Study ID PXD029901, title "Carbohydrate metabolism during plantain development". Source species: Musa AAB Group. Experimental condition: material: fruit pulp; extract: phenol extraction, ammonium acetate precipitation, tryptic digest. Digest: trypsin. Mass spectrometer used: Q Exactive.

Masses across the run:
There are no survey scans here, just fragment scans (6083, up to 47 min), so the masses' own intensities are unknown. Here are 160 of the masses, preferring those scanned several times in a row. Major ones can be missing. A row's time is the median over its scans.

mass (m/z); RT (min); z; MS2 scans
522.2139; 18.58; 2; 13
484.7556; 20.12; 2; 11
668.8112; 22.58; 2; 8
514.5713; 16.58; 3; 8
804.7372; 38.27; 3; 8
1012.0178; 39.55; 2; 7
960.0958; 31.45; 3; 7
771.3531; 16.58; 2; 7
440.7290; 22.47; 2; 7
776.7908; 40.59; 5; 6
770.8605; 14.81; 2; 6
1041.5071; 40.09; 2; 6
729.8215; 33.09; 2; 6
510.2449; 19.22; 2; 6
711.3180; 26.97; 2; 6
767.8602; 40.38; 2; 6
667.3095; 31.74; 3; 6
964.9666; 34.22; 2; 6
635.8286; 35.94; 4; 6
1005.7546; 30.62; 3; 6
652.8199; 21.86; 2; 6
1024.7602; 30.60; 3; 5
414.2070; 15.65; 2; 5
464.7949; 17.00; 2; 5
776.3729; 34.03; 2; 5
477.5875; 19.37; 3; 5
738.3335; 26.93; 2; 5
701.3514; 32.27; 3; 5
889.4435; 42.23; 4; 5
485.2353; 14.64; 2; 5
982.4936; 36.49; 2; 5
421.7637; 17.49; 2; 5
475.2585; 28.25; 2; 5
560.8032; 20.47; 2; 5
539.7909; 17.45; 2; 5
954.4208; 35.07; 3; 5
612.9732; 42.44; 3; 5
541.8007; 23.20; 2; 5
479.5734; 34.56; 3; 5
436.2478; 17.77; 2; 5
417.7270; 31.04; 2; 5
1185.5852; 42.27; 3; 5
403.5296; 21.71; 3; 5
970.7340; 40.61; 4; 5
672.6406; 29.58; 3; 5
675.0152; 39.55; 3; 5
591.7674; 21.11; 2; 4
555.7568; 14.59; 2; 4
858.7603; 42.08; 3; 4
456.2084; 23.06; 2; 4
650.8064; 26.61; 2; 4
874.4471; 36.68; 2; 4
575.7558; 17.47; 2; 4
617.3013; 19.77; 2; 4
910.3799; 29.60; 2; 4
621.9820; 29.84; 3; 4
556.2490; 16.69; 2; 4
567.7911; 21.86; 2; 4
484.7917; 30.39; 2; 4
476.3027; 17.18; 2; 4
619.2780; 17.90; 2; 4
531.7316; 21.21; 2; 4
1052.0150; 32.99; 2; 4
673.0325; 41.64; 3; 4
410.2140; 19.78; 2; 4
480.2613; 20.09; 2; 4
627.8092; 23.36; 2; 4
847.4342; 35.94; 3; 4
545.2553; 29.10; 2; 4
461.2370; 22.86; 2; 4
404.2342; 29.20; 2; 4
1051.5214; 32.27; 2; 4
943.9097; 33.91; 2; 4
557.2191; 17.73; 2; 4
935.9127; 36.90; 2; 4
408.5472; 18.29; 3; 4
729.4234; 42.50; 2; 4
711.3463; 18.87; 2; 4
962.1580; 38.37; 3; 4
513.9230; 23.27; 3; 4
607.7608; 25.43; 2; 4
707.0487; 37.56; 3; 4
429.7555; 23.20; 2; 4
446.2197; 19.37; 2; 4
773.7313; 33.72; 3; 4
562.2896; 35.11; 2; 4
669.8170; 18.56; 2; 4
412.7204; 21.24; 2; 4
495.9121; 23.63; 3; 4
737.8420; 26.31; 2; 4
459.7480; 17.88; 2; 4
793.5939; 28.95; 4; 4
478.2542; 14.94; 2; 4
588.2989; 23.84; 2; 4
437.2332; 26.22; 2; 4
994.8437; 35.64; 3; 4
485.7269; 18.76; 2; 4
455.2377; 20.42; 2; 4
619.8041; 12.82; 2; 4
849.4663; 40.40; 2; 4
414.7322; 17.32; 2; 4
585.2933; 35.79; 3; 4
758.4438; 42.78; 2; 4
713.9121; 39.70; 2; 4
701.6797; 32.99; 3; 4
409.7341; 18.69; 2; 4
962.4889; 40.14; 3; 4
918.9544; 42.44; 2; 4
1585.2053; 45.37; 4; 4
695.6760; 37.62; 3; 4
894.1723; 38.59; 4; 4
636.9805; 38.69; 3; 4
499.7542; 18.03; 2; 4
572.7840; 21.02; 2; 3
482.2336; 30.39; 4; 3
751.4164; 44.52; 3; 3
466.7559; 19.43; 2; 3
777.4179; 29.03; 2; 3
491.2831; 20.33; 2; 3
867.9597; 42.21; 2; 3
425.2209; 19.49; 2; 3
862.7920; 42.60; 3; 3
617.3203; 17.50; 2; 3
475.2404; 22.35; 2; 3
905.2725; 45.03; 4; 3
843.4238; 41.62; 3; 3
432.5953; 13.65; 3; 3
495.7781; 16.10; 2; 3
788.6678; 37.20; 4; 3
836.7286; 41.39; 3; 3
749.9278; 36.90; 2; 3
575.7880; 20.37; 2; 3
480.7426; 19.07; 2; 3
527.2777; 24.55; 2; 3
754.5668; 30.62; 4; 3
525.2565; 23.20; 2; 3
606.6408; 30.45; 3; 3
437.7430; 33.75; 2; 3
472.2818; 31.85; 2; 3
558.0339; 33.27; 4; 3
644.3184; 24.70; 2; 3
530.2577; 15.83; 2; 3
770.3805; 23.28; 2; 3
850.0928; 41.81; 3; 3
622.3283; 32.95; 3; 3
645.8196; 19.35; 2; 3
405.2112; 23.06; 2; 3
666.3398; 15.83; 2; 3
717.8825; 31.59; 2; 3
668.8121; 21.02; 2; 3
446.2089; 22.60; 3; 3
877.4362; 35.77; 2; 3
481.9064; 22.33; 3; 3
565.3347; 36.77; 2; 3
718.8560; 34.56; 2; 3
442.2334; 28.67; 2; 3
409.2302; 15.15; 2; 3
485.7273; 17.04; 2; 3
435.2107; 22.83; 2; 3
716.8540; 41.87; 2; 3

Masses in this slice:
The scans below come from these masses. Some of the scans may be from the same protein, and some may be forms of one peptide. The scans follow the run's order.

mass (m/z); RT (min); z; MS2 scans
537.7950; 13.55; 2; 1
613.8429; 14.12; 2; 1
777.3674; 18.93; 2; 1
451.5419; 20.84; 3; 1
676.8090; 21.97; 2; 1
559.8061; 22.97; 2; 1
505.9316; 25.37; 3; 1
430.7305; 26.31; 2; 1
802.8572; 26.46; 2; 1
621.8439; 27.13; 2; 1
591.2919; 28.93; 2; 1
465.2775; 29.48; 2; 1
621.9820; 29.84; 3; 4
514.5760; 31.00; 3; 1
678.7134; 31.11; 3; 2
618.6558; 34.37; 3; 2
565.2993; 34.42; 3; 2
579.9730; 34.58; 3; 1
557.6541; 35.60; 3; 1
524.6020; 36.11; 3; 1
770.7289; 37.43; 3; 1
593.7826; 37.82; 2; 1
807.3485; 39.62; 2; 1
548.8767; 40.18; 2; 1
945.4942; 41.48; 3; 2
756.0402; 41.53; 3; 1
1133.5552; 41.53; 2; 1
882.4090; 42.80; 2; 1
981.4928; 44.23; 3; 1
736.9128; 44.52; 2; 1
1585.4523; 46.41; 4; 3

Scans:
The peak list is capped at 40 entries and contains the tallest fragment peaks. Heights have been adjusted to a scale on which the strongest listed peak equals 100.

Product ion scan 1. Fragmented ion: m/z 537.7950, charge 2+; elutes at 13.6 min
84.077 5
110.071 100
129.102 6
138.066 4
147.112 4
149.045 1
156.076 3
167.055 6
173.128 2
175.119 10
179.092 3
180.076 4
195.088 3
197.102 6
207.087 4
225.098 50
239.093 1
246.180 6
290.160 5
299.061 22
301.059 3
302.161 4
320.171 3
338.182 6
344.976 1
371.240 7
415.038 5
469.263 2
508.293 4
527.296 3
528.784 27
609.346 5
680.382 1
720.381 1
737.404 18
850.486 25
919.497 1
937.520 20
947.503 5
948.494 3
Top candidate: HSIGATHPVR
Reliability: 99%
Ions assigned: 110.071 = imm(H), 175.119 = y1, 197.102 = a2, 207.087 = b2-H2O, 225.098 = b2, 320.171 = b3-H2O, 338.182 = b3, 371.240 = y3, 469.263 = y9^2+, 508.293 = y4, 528.784 = prec-H2O^2+, 609.346 = y5, 680.382 = y6, 720.381 = y7-NH3, 737.404 = y7, 850.486 = y8, 937.520 = y9

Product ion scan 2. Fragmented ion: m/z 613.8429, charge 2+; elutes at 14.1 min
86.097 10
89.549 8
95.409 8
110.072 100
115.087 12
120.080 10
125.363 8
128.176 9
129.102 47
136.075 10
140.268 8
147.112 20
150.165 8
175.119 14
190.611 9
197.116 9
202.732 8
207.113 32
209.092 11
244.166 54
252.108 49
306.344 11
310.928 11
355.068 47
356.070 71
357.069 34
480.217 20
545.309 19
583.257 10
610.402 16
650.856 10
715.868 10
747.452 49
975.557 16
Top candidate: HNIDHPRPIK
Reliability: 90%
Ions assigned: 86.097 = imm(L/I), 110.072 = imm(H), 129.102 = y1-H2O, 147.112 = y1, 252.108 = b2, 480.217 = b4, 545.309 = y9^2+, 610.402 = y5, 747.452 = y6

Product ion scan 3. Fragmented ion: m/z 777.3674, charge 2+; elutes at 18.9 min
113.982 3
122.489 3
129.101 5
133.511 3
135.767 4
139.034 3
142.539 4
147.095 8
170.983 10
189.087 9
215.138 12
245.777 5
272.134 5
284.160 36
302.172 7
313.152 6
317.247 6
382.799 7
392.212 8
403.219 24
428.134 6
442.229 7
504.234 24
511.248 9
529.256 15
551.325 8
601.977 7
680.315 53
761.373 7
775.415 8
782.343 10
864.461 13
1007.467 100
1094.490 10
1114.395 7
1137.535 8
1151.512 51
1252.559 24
Top candidate: STLTGSPQSSSESSAK
Reliability: 90%
Ions assigned: 129.101 = y1-H2O, 189.087 = b2, 215.138 = int(TL), 284.160 = b3-H2O, 302.172 = b3, 313.152 = int(SPQ), 392.212 = y4, 403.219 = b4, 442.229 = b5-H2O, 504.234 = y10^2+, 529.256 = b6-H2O, 782.343 = y8, 1007.467 = y10, 1094.490 = y11, 1151.512 = y12, 1252.559 = y13

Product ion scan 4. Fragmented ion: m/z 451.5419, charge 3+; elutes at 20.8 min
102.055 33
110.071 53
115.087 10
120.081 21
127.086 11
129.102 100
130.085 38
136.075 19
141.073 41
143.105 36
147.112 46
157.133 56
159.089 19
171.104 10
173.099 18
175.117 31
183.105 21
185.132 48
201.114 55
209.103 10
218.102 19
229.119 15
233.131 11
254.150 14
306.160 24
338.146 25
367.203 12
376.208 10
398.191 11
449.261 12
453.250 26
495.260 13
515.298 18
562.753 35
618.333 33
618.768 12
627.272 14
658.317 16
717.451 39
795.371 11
Top candidate: VEAEEHYYNAK
Reliability: 99%
Ions assigned: 102.055 = imm(E), 110.071 = imm(H), 129.102 = y1-H2O, 130.085 = y1-NH3, 136.075 = imm(Y), 147.112 = y1, 229.119 = b2, 398.191 = y6^2+, 495.260 = y4, 562.753 = y9^2+, 618.768 = y10-NH3^2+, 627.272 = y10^2+, 658.317 = y5, 795.371 = y6

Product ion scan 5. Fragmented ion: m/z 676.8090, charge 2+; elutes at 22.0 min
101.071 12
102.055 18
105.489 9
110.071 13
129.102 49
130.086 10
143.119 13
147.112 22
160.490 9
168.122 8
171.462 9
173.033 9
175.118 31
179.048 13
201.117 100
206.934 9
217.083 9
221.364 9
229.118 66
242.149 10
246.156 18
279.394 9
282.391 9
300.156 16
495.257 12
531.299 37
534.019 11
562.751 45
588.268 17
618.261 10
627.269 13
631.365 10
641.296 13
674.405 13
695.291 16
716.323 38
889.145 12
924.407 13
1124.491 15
The same neutral mass as scan 4, in a different charge state. Shared peaks include scan 4's b2, y1, y4, y9^2+ and y10^2+.
Top candidate: VEAEEHYYNAK
Reliability: 99%
Ions assigned: 102.055 = imm(E), 110.071 = imm(H), 129.102 = y1-H2O, 130.086 = y1-NH3, 147.112 = y1, 229.118 = b2, 300.156 = b3, 495.257 = y4, 562.751 = y9^2+, 618.261 = y10-H2O^2+, 627.269 = y10^2+, 641.296 = y5-NH3, 695.291 = b6, 924.407 = y7, 1124.491 = y9

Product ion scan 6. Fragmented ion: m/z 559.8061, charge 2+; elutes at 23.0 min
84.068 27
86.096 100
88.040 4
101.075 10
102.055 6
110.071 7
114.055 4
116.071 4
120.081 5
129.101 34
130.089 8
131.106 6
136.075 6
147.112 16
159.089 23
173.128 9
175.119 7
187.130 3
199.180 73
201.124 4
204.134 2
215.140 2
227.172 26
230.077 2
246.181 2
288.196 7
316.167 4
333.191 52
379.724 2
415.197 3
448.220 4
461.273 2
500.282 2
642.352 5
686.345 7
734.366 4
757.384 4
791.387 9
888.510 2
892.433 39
Top candidate: LITGSADQSVK
Reliability: 99%
Ions assigned: 86.096 = imm(L/I), 88.040 = imm(D), 129.101 = y1-H2O, 147.112 = y1, 199.180 = a2, 215.140 = int(IT), 227.172 = b2, 246.181 = y2, 461.273 = y4, 734.366 = y7, 791.387 = y8, 892.433 = y9

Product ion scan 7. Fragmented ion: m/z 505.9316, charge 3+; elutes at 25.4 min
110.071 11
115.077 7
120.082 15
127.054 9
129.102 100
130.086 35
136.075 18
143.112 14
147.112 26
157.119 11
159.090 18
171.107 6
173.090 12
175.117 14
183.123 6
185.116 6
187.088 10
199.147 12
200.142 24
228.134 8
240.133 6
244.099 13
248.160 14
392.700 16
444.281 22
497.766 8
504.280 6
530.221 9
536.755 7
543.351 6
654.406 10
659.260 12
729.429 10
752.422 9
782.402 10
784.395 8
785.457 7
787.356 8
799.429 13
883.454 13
Top candidate: RDEEEKWVPVTK
Reliability: 99%
Ions assigned: 129.102 = y1-H2O, 130.086 = y1-NH3, 147.112 = y1, 159.090 = imm(W), 248.160 = y2, 444.281 = y4, 530.221 = b4, 536.755 = b8^2+, 543.351 = y5, 659.260 = b5, 729.429 = y6, 787.356 = b6

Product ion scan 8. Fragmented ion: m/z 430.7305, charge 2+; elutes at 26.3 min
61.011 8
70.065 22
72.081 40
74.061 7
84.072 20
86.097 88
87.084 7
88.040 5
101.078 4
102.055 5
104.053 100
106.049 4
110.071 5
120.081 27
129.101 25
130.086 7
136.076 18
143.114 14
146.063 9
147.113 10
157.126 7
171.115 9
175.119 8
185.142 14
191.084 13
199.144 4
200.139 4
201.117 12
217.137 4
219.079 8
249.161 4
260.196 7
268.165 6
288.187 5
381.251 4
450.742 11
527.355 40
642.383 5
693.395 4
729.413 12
Top candidate: MSDPGLIK
Reliability: 99%
Ions assigned: 70.065 = imm(P), 86.097 = imm(L/I), 88.040 = imm(D), 104.053 = imm(M), 129.101 = y1-H2O, 130.086 = y1-NH3, 147.113 = y1, 191.084 = a2, 219.079 = b2, 260.196 = y2, 268.165 = int(PGL), 381.251 = int(PGLI), 527.355 = y5, 642.383 = y6, 729.413 = y7

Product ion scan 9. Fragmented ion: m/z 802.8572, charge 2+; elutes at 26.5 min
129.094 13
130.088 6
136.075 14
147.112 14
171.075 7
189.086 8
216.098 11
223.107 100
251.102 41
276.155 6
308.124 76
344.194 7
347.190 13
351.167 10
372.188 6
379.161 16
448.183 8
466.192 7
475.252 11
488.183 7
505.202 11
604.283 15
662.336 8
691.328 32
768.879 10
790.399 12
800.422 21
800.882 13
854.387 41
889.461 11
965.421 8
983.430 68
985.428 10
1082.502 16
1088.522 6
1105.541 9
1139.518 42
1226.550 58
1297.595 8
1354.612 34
Top candidate: SYGASGVEYSEQAEK
Reliability: 99%
Ions assigned: 130.088 = y1-NH3, 136.075 = imm(Y), 147.112 = y1, 216.098 = int(GAS), 223.107 = a2, 251.102 = b2, 276.155 = y2, 308.124 = b3, 347.190 = y3, 351.167 = a4, 379.161 = b4, 448.183 = b5-H2O, 466.192 = b5, 475.252 = y4, 505.202 = b6-H2O, 691.328 = y6, 854.387 = y7, 965.421 = y8-H2O, 983.430 = y8, 1082.502 = y9, 1139.518 = y10, 1226.550 = y11, 1297.595 = y12, 1354.612 = y13

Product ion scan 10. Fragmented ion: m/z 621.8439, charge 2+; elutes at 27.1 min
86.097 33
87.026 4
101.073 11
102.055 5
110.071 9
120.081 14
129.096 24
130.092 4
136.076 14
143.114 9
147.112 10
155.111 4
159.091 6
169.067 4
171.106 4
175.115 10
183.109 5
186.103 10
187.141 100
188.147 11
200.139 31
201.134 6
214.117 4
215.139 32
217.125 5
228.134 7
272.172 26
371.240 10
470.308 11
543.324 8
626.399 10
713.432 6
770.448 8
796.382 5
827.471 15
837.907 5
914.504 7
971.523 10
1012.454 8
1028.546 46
Top candidate: TLGGSGGSGVVVPR
Reliability: 99%
Ions assigned: 86.097 = imm(L/I), 187.141 = a2, 215.139 = b2, 228.134 = int(LGG), 272.172 = y2, 371.240 = y3, 470.308 = y4, 626.399 = y6, 713.432 = y7, 770.448 = y8, 827.471 = y9, 914.504 = y10, 971.523 = b12, 1028.546 = y12

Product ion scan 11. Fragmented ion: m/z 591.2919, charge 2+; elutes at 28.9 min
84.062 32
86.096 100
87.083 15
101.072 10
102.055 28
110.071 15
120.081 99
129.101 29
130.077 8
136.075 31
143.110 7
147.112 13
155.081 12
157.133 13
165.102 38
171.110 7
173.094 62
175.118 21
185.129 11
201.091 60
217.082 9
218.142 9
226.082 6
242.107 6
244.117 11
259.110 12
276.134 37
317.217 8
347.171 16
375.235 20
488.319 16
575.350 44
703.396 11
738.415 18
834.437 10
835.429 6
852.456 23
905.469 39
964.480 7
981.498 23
Top candidate: AEENYSLSIR
Reliability: 99%
Ions assigned: 86.096 = imm(L/I), 102.055 = imm(E), 136.075 = imm(Y), 173.094 = a2, 175.118 = y1, 375.235 = y3, 488.319 = y4, 575.350 = y5, 738.415 = y6, 835.429 = y7-NH3, 852.456 = y7, 964.480 = y8-NH3, 981.498 = y8

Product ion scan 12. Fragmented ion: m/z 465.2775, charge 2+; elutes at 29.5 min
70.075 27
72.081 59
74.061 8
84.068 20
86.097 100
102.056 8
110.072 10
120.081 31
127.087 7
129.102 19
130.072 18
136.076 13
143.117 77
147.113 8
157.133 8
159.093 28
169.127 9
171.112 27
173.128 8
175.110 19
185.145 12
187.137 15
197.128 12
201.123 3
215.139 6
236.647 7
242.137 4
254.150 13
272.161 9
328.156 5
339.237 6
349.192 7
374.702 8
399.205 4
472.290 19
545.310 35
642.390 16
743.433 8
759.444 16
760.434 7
Top candidate: AVTIPVMAK
Reliability: 99%
Ions assigned: 72.081 = imm(V), 74.061 = imm(T), 86.097 = imm(L/I), 129.102 = y1-H2O, 143.117 = a2, 147.113 = y1, 171.112 = b2, 197.128 = int(PV), 201.123 = y2-NH3, 215.139 = int(TI), 254.150 = b3-H2O, 272.161 = b3, 349.192 = y3, 399.205 = int(PVMA), 545.310 = y5, 759.444 = y7

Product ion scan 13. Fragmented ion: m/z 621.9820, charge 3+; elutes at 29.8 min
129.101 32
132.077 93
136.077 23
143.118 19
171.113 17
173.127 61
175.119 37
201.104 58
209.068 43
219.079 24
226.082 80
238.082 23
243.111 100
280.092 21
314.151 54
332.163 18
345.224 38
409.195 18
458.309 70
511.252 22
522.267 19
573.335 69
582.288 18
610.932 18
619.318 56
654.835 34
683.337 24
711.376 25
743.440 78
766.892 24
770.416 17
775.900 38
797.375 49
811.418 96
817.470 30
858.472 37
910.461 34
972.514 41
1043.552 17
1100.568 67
Top candidate: unidentified

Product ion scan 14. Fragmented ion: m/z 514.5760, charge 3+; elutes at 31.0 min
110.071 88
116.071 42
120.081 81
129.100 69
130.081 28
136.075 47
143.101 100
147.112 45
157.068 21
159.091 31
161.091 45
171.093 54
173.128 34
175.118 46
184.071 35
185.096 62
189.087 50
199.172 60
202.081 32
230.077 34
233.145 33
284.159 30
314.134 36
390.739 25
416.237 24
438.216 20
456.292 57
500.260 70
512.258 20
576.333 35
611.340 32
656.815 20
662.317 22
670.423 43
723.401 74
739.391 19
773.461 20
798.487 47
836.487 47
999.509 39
Top candidate: NDPTDPYQHWIR
Reliability: 90%
Ions assigned: 110.071 = imm(H), 136.075 = imm(Y), 159.091 = imm(W), 175.118 = y1, 202.081 = a2, 230.077 = b2, 314.134 = int(DPT), 438.216 = y10^3+, 500.260 = y7^2+, 611.340 = y4, 656.815 = y10^2+, 739.391 = y5, 999.509 = y7

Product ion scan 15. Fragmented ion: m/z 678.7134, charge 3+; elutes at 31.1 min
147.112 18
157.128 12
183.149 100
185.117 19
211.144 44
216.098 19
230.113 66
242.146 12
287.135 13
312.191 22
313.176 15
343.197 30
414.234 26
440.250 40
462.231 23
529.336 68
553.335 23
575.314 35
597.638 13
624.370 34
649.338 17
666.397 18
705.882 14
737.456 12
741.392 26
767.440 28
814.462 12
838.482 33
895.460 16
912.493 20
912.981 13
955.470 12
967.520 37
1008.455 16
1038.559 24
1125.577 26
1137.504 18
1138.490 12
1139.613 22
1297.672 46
Top candidate: PITQIAIGTTAEATHPTALK
Reliability: 99%
Ions assigned: 147.112 = y1, 183.149 = a2, 211.144 = b2, 230.113 = int(TQ), 312.191 = b3, 343.197 = int(ITQ), 414.234 = int(TQIA), 440.250 = b4, 529.336 = y5, 553.335 = b5, 624.370 = b6, 649.338 = y13^2+, 666.397 = y6, 705.882 = y14^2+, 737.456 = b7, 741.392 = y15^2+, 767.440 = y7, 838.482 = y8, 912.493 = y18^2+, 967.520 = y9, 1038.559 = y10, 1139.613 = y11, 1297.672 = y13

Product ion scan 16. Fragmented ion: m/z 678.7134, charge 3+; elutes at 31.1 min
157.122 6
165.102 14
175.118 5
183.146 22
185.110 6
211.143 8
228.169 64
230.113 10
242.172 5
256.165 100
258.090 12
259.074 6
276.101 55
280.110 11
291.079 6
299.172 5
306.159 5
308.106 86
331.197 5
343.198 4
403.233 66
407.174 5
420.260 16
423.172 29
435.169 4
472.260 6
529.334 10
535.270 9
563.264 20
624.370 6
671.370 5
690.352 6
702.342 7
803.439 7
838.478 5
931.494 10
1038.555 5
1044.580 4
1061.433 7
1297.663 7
Same precursor as scan 15 and at about the same time. Shared peaks include that scan's b2, b6, y5, y8, y10 and y13.
Top candidate: PITQIAIGTTAEATHPTALK
Reliability: 90%
Ions assigned: 183.146 = a2, 211.143 = b2, 256.165 = y5-H2O^2+, 343.198 = int(ITQ), 529.334 = y5, 624.370 = b6, 838.478 = y8, 1038.555 = y10, 1297.663 = y13

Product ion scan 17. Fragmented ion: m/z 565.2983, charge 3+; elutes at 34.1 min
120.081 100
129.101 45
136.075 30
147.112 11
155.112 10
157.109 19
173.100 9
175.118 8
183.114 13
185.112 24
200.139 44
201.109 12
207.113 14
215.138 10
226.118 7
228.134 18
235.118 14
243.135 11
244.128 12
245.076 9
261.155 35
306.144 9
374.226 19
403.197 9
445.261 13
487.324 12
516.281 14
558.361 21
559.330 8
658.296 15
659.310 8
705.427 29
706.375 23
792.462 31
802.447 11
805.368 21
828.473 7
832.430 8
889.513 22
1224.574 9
Top candidate: VKDEEGFPSFALINK
Reliability: 99%
Ions assigned: 120.081 = imm(F), 129.101 = y1-H2O, 147.112 = y1, 200.139 = int(IN-CO), 228.134 = int(IN), 244.128 = y2-NH3, 245.076 = int(DE), 261.155 = y2, 306.144 = int(SFA), 403.197 = int(PSFA), 445.261 = y8^2+, 487.324 = y4, 516.281 = int(PSFAL), 558.361 = y5, 658.296 = b6, 705.427 = y6, 792.462 = y7, 805.368 = b7, 889.513 = y8

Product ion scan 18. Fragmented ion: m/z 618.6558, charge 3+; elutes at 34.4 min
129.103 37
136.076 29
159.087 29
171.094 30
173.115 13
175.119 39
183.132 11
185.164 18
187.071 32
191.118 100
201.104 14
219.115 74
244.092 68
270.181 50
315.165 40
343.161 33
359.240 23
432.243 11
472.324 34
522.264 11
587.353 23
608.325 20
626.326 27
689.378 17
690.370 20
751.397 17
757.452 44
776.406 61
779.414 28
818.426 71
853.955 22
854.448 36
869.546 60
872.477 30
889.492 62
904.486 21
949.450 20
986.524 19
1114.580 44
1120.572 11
Top candidate: unidentified

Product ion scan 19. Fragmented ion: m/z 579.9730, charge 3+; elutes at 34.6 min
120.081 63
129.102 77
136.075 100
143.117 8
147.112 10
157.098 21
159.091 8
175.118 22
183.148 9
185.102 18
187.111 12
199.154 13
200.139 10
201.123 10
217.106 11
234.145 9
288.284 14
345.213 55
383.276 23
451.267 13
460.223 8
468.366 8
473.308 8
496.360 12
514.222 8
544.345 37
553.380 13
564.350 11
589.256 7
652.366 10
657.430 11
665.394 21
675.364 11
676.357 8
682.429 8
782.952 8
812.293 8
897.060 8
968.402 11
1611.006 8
Top candidate: SPFQEYTDLLAKPTK
Reliability: 99%
Ions assigned: 120.081 = imm(F), 129.102 = y1-H2O, 136.075 = imm(Y), 147.112 = y1, 157.098 = a2, 200.139 = int(AK), 345.213 = y3, 460.223 = b4, 473.308 = y4, 544.345 = y5, 589.256 = b5, 657.430 = y6, 968.402 = b8

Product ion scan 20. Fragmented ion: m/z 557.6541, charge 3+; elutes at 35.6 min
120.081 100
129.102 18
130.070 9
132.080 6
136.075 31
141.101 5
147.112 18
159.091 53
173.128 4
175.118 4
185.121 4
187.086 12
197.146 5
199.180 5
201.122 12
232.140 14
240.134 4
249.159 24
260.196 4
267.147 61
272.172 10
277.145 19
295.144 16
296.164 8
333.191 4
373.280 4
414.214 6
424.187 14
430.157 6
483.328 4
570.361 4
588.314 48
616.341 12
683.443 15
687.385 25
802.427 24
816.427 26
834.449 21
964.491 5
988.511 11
Top candidate: unknown

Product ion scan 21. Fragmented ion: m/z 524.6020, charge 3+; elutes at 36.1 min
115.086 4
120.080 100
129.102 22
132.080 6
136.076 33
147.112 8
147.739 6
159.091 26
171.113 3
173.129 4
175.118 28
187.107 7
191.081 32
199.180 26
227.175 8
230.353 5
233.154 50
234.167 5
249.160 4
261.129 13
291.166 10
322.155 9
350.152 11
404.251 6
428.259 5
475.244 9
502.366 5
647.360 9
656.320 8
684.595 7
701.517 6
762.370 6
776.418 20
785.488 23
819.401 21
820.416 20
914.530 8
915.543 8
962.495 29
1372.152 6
Top candidate: FLYWWEDKISGK
Reliability: 99%
Ions assigned: 120.080 = imm(F), 129.102 = y1-H2O, 136.076 = imm(Y), 147.112 = y1, 159.091 = imm(W), 187.107 = y2-NH3, 291.166 = y3, 322.155 = int(YW-CO), 350.152 = int(YW), 404.251 = y4, 656.320 = y10^2+, 776.418 = y7, 962.495 = y8

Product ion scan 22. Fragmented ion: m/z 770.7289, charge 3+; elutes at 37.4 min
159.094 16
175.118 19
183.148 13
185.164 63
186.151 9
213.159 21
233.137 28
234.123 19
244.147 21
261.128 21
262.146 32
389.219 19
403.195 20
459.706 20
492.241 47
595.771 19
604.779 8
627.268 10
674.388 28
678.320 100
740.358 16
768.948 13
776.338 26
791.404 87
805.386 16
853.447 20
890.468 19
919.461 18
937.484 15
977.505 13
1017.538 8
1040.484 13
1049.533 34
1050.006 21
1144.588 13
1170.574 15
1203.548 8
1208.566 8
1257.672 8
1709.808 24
Top candidate: LVPYKPDYLDESVLWTESR
Reliability: 99%
Ions assigned: 159.094 = imm(W), 175.118 = y1, 185.164 = a2, 213.159 = b2, 262.146 = y2, 389.219 = int(PYK), 492.241 = y4, 678.320 = y5, 740.358 = y12-H2O^2+, 791.404 = y6, 890.468 = y7, 919.461 = y15^2+, 977.505 = y8, 1203.548 = y10-H2O, 1709.808 = y14

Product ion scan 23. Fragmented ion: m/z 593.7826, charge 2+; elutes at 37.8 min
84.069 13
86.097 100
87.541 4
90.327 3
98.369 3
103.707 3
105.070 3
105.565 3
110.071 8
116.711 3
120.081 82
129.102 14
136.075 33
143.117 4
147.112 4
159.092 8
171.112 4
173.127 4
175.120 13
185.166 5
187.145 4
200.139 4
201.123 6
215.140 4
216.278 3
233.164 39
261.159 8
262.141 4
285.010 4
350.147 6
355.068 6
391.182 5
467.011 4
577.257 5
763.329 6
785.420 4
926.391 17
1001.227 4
Compared with scan 21, this peptide measures about 385.23 Da lighter. Recurring here: that scan's y1. Shifted by that mass: scan 21's y7 to 391.182 (y3 here), y8 to 577.257 (y4 here).
Top candidate: FLYWWEDK
Reliability: 99%
Ions assigned: 86.097 = imm(L/I), 120.081 = imm(F), 129.102 = y1-H2O, 136.075 = imm(Y), 147.112 = y1, 159.092 = imm(W), 233.164 = a2, 261.159 = b2, 262.141 = y2, 350.147 = int(YW), 391.182 = y3, 577.257 = y4, 763.329 = y5, 926.391 = y6

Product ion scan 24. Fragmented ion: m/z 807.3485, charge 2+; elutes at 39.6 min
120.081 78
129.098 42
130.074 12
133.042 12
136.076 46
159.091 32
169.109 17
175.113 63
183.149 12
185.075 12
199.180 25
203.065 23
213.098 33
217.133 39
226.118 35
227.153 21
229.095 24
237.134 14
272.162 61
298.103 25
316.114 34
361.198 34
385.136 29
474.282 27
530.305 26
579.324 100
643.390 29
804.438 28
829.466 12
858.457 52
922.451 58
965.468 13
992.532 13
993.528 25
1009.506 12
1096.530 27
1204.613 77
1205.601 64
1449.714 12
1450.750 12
Top candidate: (ac)-ADSSDSSPM(ox)GFLWR
Reliability: 90%
Ions assigned: 120.081 = imm(F), 159.091 = imm(W), 298.103 = b3-H2O, 316.114 = b3, 361.198 = y2, 385.136 = b4-H2O, 474.282 = y3, 858.457 = y7-CH4SO, 922.451 = y7, 1009.506 = y8, 1096.530 = y9

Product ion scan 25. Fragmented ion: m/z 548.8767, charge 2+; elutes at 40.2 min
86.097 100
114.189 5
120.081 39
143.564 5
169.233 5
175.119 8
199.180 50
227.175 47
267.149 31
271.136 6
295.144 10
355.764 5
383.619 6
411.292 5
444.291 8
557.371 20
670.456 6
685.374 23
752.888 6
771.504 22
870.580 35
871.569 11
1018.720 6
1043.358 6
Top candidate: ILVTLIGVLR
Reliability: 50%
Lower-ranked matches: ILVTLLGVLR (50%)
Ions assigned, assuming the first: 86.097 = imm(L/I), 175.119 = y1, 199.180 = a2, 227.175 = b2, 444.291 = y4, 557.371 = y5, 670.456 = y6, 771.504 = y7, 870.580 = y8

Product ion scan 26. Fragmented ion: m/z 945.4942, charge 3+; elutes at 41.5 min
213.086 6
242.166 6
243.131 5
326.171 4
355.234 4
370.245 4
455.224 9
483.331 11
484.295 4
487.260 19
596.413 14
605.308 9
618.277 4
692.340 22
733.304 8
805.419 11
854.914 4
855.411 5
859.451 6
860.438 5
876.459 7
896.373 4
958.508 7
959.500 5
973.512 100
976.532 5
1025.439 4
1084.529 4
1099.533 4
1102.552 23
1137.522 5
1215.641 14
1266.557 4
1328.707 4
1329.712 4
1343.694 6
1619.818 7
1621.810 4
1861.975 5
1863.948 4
Top candidate: unidentified

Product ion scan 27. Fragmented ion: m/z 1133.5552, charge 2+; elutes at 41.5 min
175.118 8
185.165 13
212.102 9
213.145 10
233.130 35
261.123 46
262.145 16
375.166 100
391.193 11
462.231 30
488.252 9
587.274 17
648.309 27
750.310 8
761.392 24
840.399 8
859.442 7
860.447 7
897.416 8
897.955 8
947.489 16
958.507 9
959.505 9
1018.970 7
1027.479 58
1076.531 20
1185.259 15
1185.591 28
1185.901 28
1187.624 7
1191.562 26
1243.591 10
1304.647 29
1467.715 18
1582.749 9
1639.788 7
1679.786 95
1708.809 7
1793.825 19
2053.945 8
Top candidate: LVPYNPDYLDESVLWAESR
Reliability: 99%
Ions assigned: 175.118 = y1, 185.165 = a2, 212.102 = int(NP), 233.130 = int(PY-CO), 261.123 = int(PY), 375.166 = int(PYN), 391.193 = y3, 462.231 = y4, 587.274 = y10-H2O^2+, 648.309 = y5, 750.310 = int(PYNPDY), 761.392 = y6, 840.399 = y14^2+, 897.416 = y15^2+, 947.489 = y8, 1018.970 = y17-NH3^2+, 1027.479 = y17^2+, 1076.531 = y9, 1191.562 = y10, 1304.647 = y11, 1467.715 = y12, 1582.749 = y13, 1679.786 = y14, 1793.825 = y15, 2053.945 = y17

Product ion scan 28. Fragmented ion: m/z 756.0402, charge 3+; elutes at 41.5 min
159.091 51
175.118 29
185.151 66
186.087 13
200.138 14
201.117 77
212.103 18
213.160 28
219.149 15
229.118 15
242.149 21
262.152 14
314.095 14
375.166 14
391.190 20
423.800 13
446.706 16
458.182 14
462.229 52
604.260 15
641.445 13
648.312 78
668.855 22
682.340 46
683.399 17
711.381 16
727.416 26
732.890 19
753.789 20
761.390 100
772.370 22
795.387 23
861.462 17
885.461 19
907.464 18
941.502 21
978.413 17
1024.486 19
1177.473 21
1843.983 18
Same neutral mass as scan 27, at another charge and at about the same time. Shared peaks include that scan's y1, y3, y4, y5 and y6.
Top candidate: LVPYNPDYLDESVLWAESR
Reliability: 90%
Ions assigned: 159.091 = imm(W), 175.118 = y1, 213.160 = b2, 262.152 = y2, 375.166 = int(PYN), 391.190 = y3, 462.229 = y4, 604.260 = int(PDYLD), 648.312 = y5, 761.390 = y6

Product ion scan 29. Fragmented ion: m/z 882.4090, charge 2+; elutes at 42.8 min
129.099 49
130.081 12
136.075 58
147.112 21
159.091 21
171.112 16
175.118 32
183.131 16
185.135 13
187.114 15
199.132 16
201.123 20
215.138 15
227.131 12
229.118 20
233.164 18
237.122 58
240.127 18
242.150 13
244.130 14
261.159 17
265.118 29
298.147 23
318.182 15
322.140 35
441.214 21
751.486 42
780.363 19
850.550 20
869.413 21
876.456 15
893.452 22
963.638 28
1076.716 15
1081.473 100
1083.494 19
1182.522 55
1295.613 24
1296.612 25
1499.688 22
Top candidate: TYGFLTPDFWMETR
Reliability: 99%
Ions assigned: 136.075 = imm(Y), 159.091 = imm(W), 175.118 = y1, 215.138 = int(LT), 233.164 = int(FL-CO), 237.122 = a2, 261.159 = int(FL), 265.118 = b2, 318.182 = int(GFL), 322.140 = b3, 869.413 = y6, 1081.473 = y8, 1182.522 = y9, 1295.613 = y10, 1296.612 = y10 M+1, 1499.688 = y12

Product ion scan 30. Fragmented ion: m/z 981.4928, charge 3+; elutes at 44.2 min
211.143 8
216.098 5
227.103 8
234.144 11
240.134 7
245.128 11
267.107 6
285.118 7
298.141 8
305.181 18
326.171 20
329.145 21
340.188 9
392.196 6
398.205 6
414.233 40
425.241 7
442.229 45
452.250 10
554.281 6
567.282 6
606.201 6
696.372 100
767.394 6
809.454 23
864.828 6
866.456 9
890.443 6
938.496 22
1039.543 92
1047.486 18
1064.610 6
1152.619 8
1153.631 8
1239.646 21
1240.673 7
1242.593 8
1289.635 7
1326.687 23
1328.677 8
Top candidate: no reliable match

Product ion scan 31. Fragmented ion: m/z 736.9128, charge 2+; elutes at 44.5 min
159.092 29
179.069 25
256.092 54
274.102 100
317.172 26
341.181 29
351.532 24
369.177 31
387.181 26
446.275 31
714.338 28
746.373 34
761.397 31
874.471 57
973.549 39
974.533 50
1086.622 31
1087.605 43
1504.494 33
Top candidate: DGTILVLWEWLK
Reliability: 99%
Ions assigned: 159.092 = imm(W), 256.092 = b3-H2O, 274.102 = b3, 369.177 = b4-H2O, 387.181 = b4, 446.275 = y3, 761.397 = y5, 874.471 = y6, 973.549 = y7, 1086.622 = y8

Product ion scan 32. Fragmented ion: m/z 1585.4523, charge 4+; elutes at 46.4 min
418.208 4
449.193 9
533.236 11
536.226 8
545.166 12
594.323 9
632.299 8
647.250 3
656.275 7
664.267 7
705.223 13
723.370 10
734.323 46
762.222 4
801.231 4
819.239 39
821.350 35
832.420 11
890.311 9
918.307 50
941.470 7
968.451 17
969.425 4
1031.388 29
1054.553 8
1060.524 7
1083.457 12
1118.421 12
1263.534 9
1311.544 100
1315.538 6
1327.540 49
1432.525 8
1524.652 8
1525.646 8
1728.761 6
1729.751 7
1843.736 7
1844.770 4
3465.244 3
Top candidate: no confident match

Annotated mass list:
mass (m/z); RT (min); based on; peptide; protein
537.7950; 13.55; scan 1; HSIGATHPVR; (wild Malaysian banana) hypothetical protein (A0A8D7AEP7)
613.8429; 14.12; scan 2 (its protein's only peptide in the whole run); HNIDHPRPIK; phenylalanine--tRNA ligase (A0A804HUS5) (rests on one peptide)
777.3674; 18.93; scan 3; STLTGSPQSSSESSAK; (wild Malaysian banana) hypothetical protein (A0A804KVL5)
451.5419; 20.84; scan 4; VEAEEHYYNAK; (wild Malaysian banana) hypothetical protein (A0A804KVL5)
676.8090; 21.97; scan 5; VEAEEHYYNAK; (wild Malaysian banana) hypothetical protein (A0A804KVL5)
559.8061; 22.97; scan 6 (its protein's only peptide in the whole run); LITGSADQSVK; Eukaryotic translation initiation factor 3 subunit I (A0A804I0Z2) (rests on one peptide)
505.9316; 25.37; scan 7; RDEEEKWVPVTK; Small ribosomal subunit protein uS5 (A0A804HUT5)
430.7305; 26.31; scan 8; MSDPGLIK; pyridoxal 5'-phosphate synthase (glutamine hydrolyzing) (A0A804L6J2)
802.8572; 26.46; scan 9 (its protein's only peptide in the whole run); SYGASGVEYSEQAEK; Formate--tetrahydrofolate ligase (A0A804L1P5) (rests on one peptide)
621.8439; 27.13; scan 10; TLGGSGGSGVVVPR; (wild Malaysian banana) hypothetical protein (A0A804HTJ3)
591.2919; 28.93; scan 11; AEENYSLSIR; (wild Malaysian banana) hypothetical protein (A0A8D7AEP7)
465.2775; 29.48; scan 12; AVTIPVMAK; pyridoxal 5'-phosphate synthase (glutamine hydrolyzing) (A0A804L6J2)
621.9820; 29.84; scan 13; unassigned; -
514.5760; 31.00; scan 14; NDPTDPYQHWIR; a variant or close relative of (wild Malaysian banana) hypothetical protein (A0A8D7AEP7)
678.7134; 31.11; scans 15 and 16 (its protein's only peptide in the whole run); PITQIAIGTTAEATHPTALK; (wild Malaysian banana) hypothetical protein (A0A804L3A4) (rests on one peptide)
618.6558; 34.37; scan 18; unassigned; -
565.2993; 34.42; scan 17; VKDEEGFPSFALINK; (wild Malaysian banana) hypothetical protein (A0A8D7AEP7)
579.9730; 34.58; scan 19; SPFQEYTDLLAKPTK; Small ribosomal subunit protein uS5 (A0A804HUT5)
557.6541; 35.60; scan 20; unassigned; -
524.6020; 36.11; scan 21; FLYWWEDKISGK; Succinate dehydrogenase subunit 6, mitochondrial (A0A804KSH1)
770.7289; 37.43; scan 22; LVPYKPDYLDESVLWTESR; a variant or close relative of (wild Malaysian banana) hypothetical protein (A0A8D7AEP7)
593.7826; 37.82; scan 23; FLYWWEDK; Succinate dehydrogenase subunit 6, mitochondrial (A0A804KSH1)
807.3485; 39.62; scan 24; (ac)-ADSSDSSPM(ox)GFLWR; Succinate dehydrogenase subunit 6, mitochondrial (A0A804KSH1)
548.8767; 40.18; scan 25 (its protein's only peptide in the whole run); ILVTLIGVLR (I or L uncertain); (wild Malaysian banana) hypothetical protein (A0A804HS77) (rests on one peptide)
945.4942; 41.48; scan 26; unassigned; -
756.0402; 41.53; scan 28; LVPYNPDYLDESVLWAESR; (wild Malaysian banana) hypothetical protein (A0A8D7AEP7)
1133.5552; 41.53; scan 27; LVPYNPDYLDESVLWAESR; (wild Malaysian banana) hypothetical protein (A0A8D7AEP7)
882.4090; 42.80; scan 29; TYGFLTPDFWMETR; Small ribosomal subunit protein uS5 (A0A804HUT5)
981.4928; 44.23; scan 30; unassigned; -
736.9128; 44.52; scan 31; DGTILVLWEWLK; (wild Malaysian banana) hypothetical protein (A0A8D7AEP7)
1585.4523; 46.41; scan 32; unassigned; -

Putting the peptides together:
- Scans 1, 11, 14, 17, 22, 27, 28 and 31: 7 peptides of (wild Malaysian banana) hypothetical protein (GSMUA_180180.1, A0A8D7AEP7, Musa acuminata) or of its close relatives.
- Scans 3, 4 and 5: 2 peptides of (wild Malaysian banana) hypothetical protein (GSMUA_315880.1, A0A804KVL5, Musa acuminata). These scans cover residues 74-89 and 417-427 of its 483 residues.
- Scans 7, 19 and 29: 3 peptides of Small ribosomal subunit protein uS5 (GSMUA_300020.1, A0A804HUT5, Musa acuminata). These scans cover residues 42-53, 235-248 and 252-266 of its 275 residues.
- Scans 8 and 12: 2 peptides of pyridoxal 5'-phosphate synthase (glutamine hydrolyzing) (GSMUA_14580.1, A0A804L6J2, Musa acuminata). These scans cover residues 79-86 and 91-99 of its 311 residues.
- Scans 21, 23 and 24: 3 peptides of Succinate dehydrogenase subunit 6, mitochondrial (A0A804KSH1, Musa acuminata). These scans cover residues 2-15 and 138-149 of its 149 residues.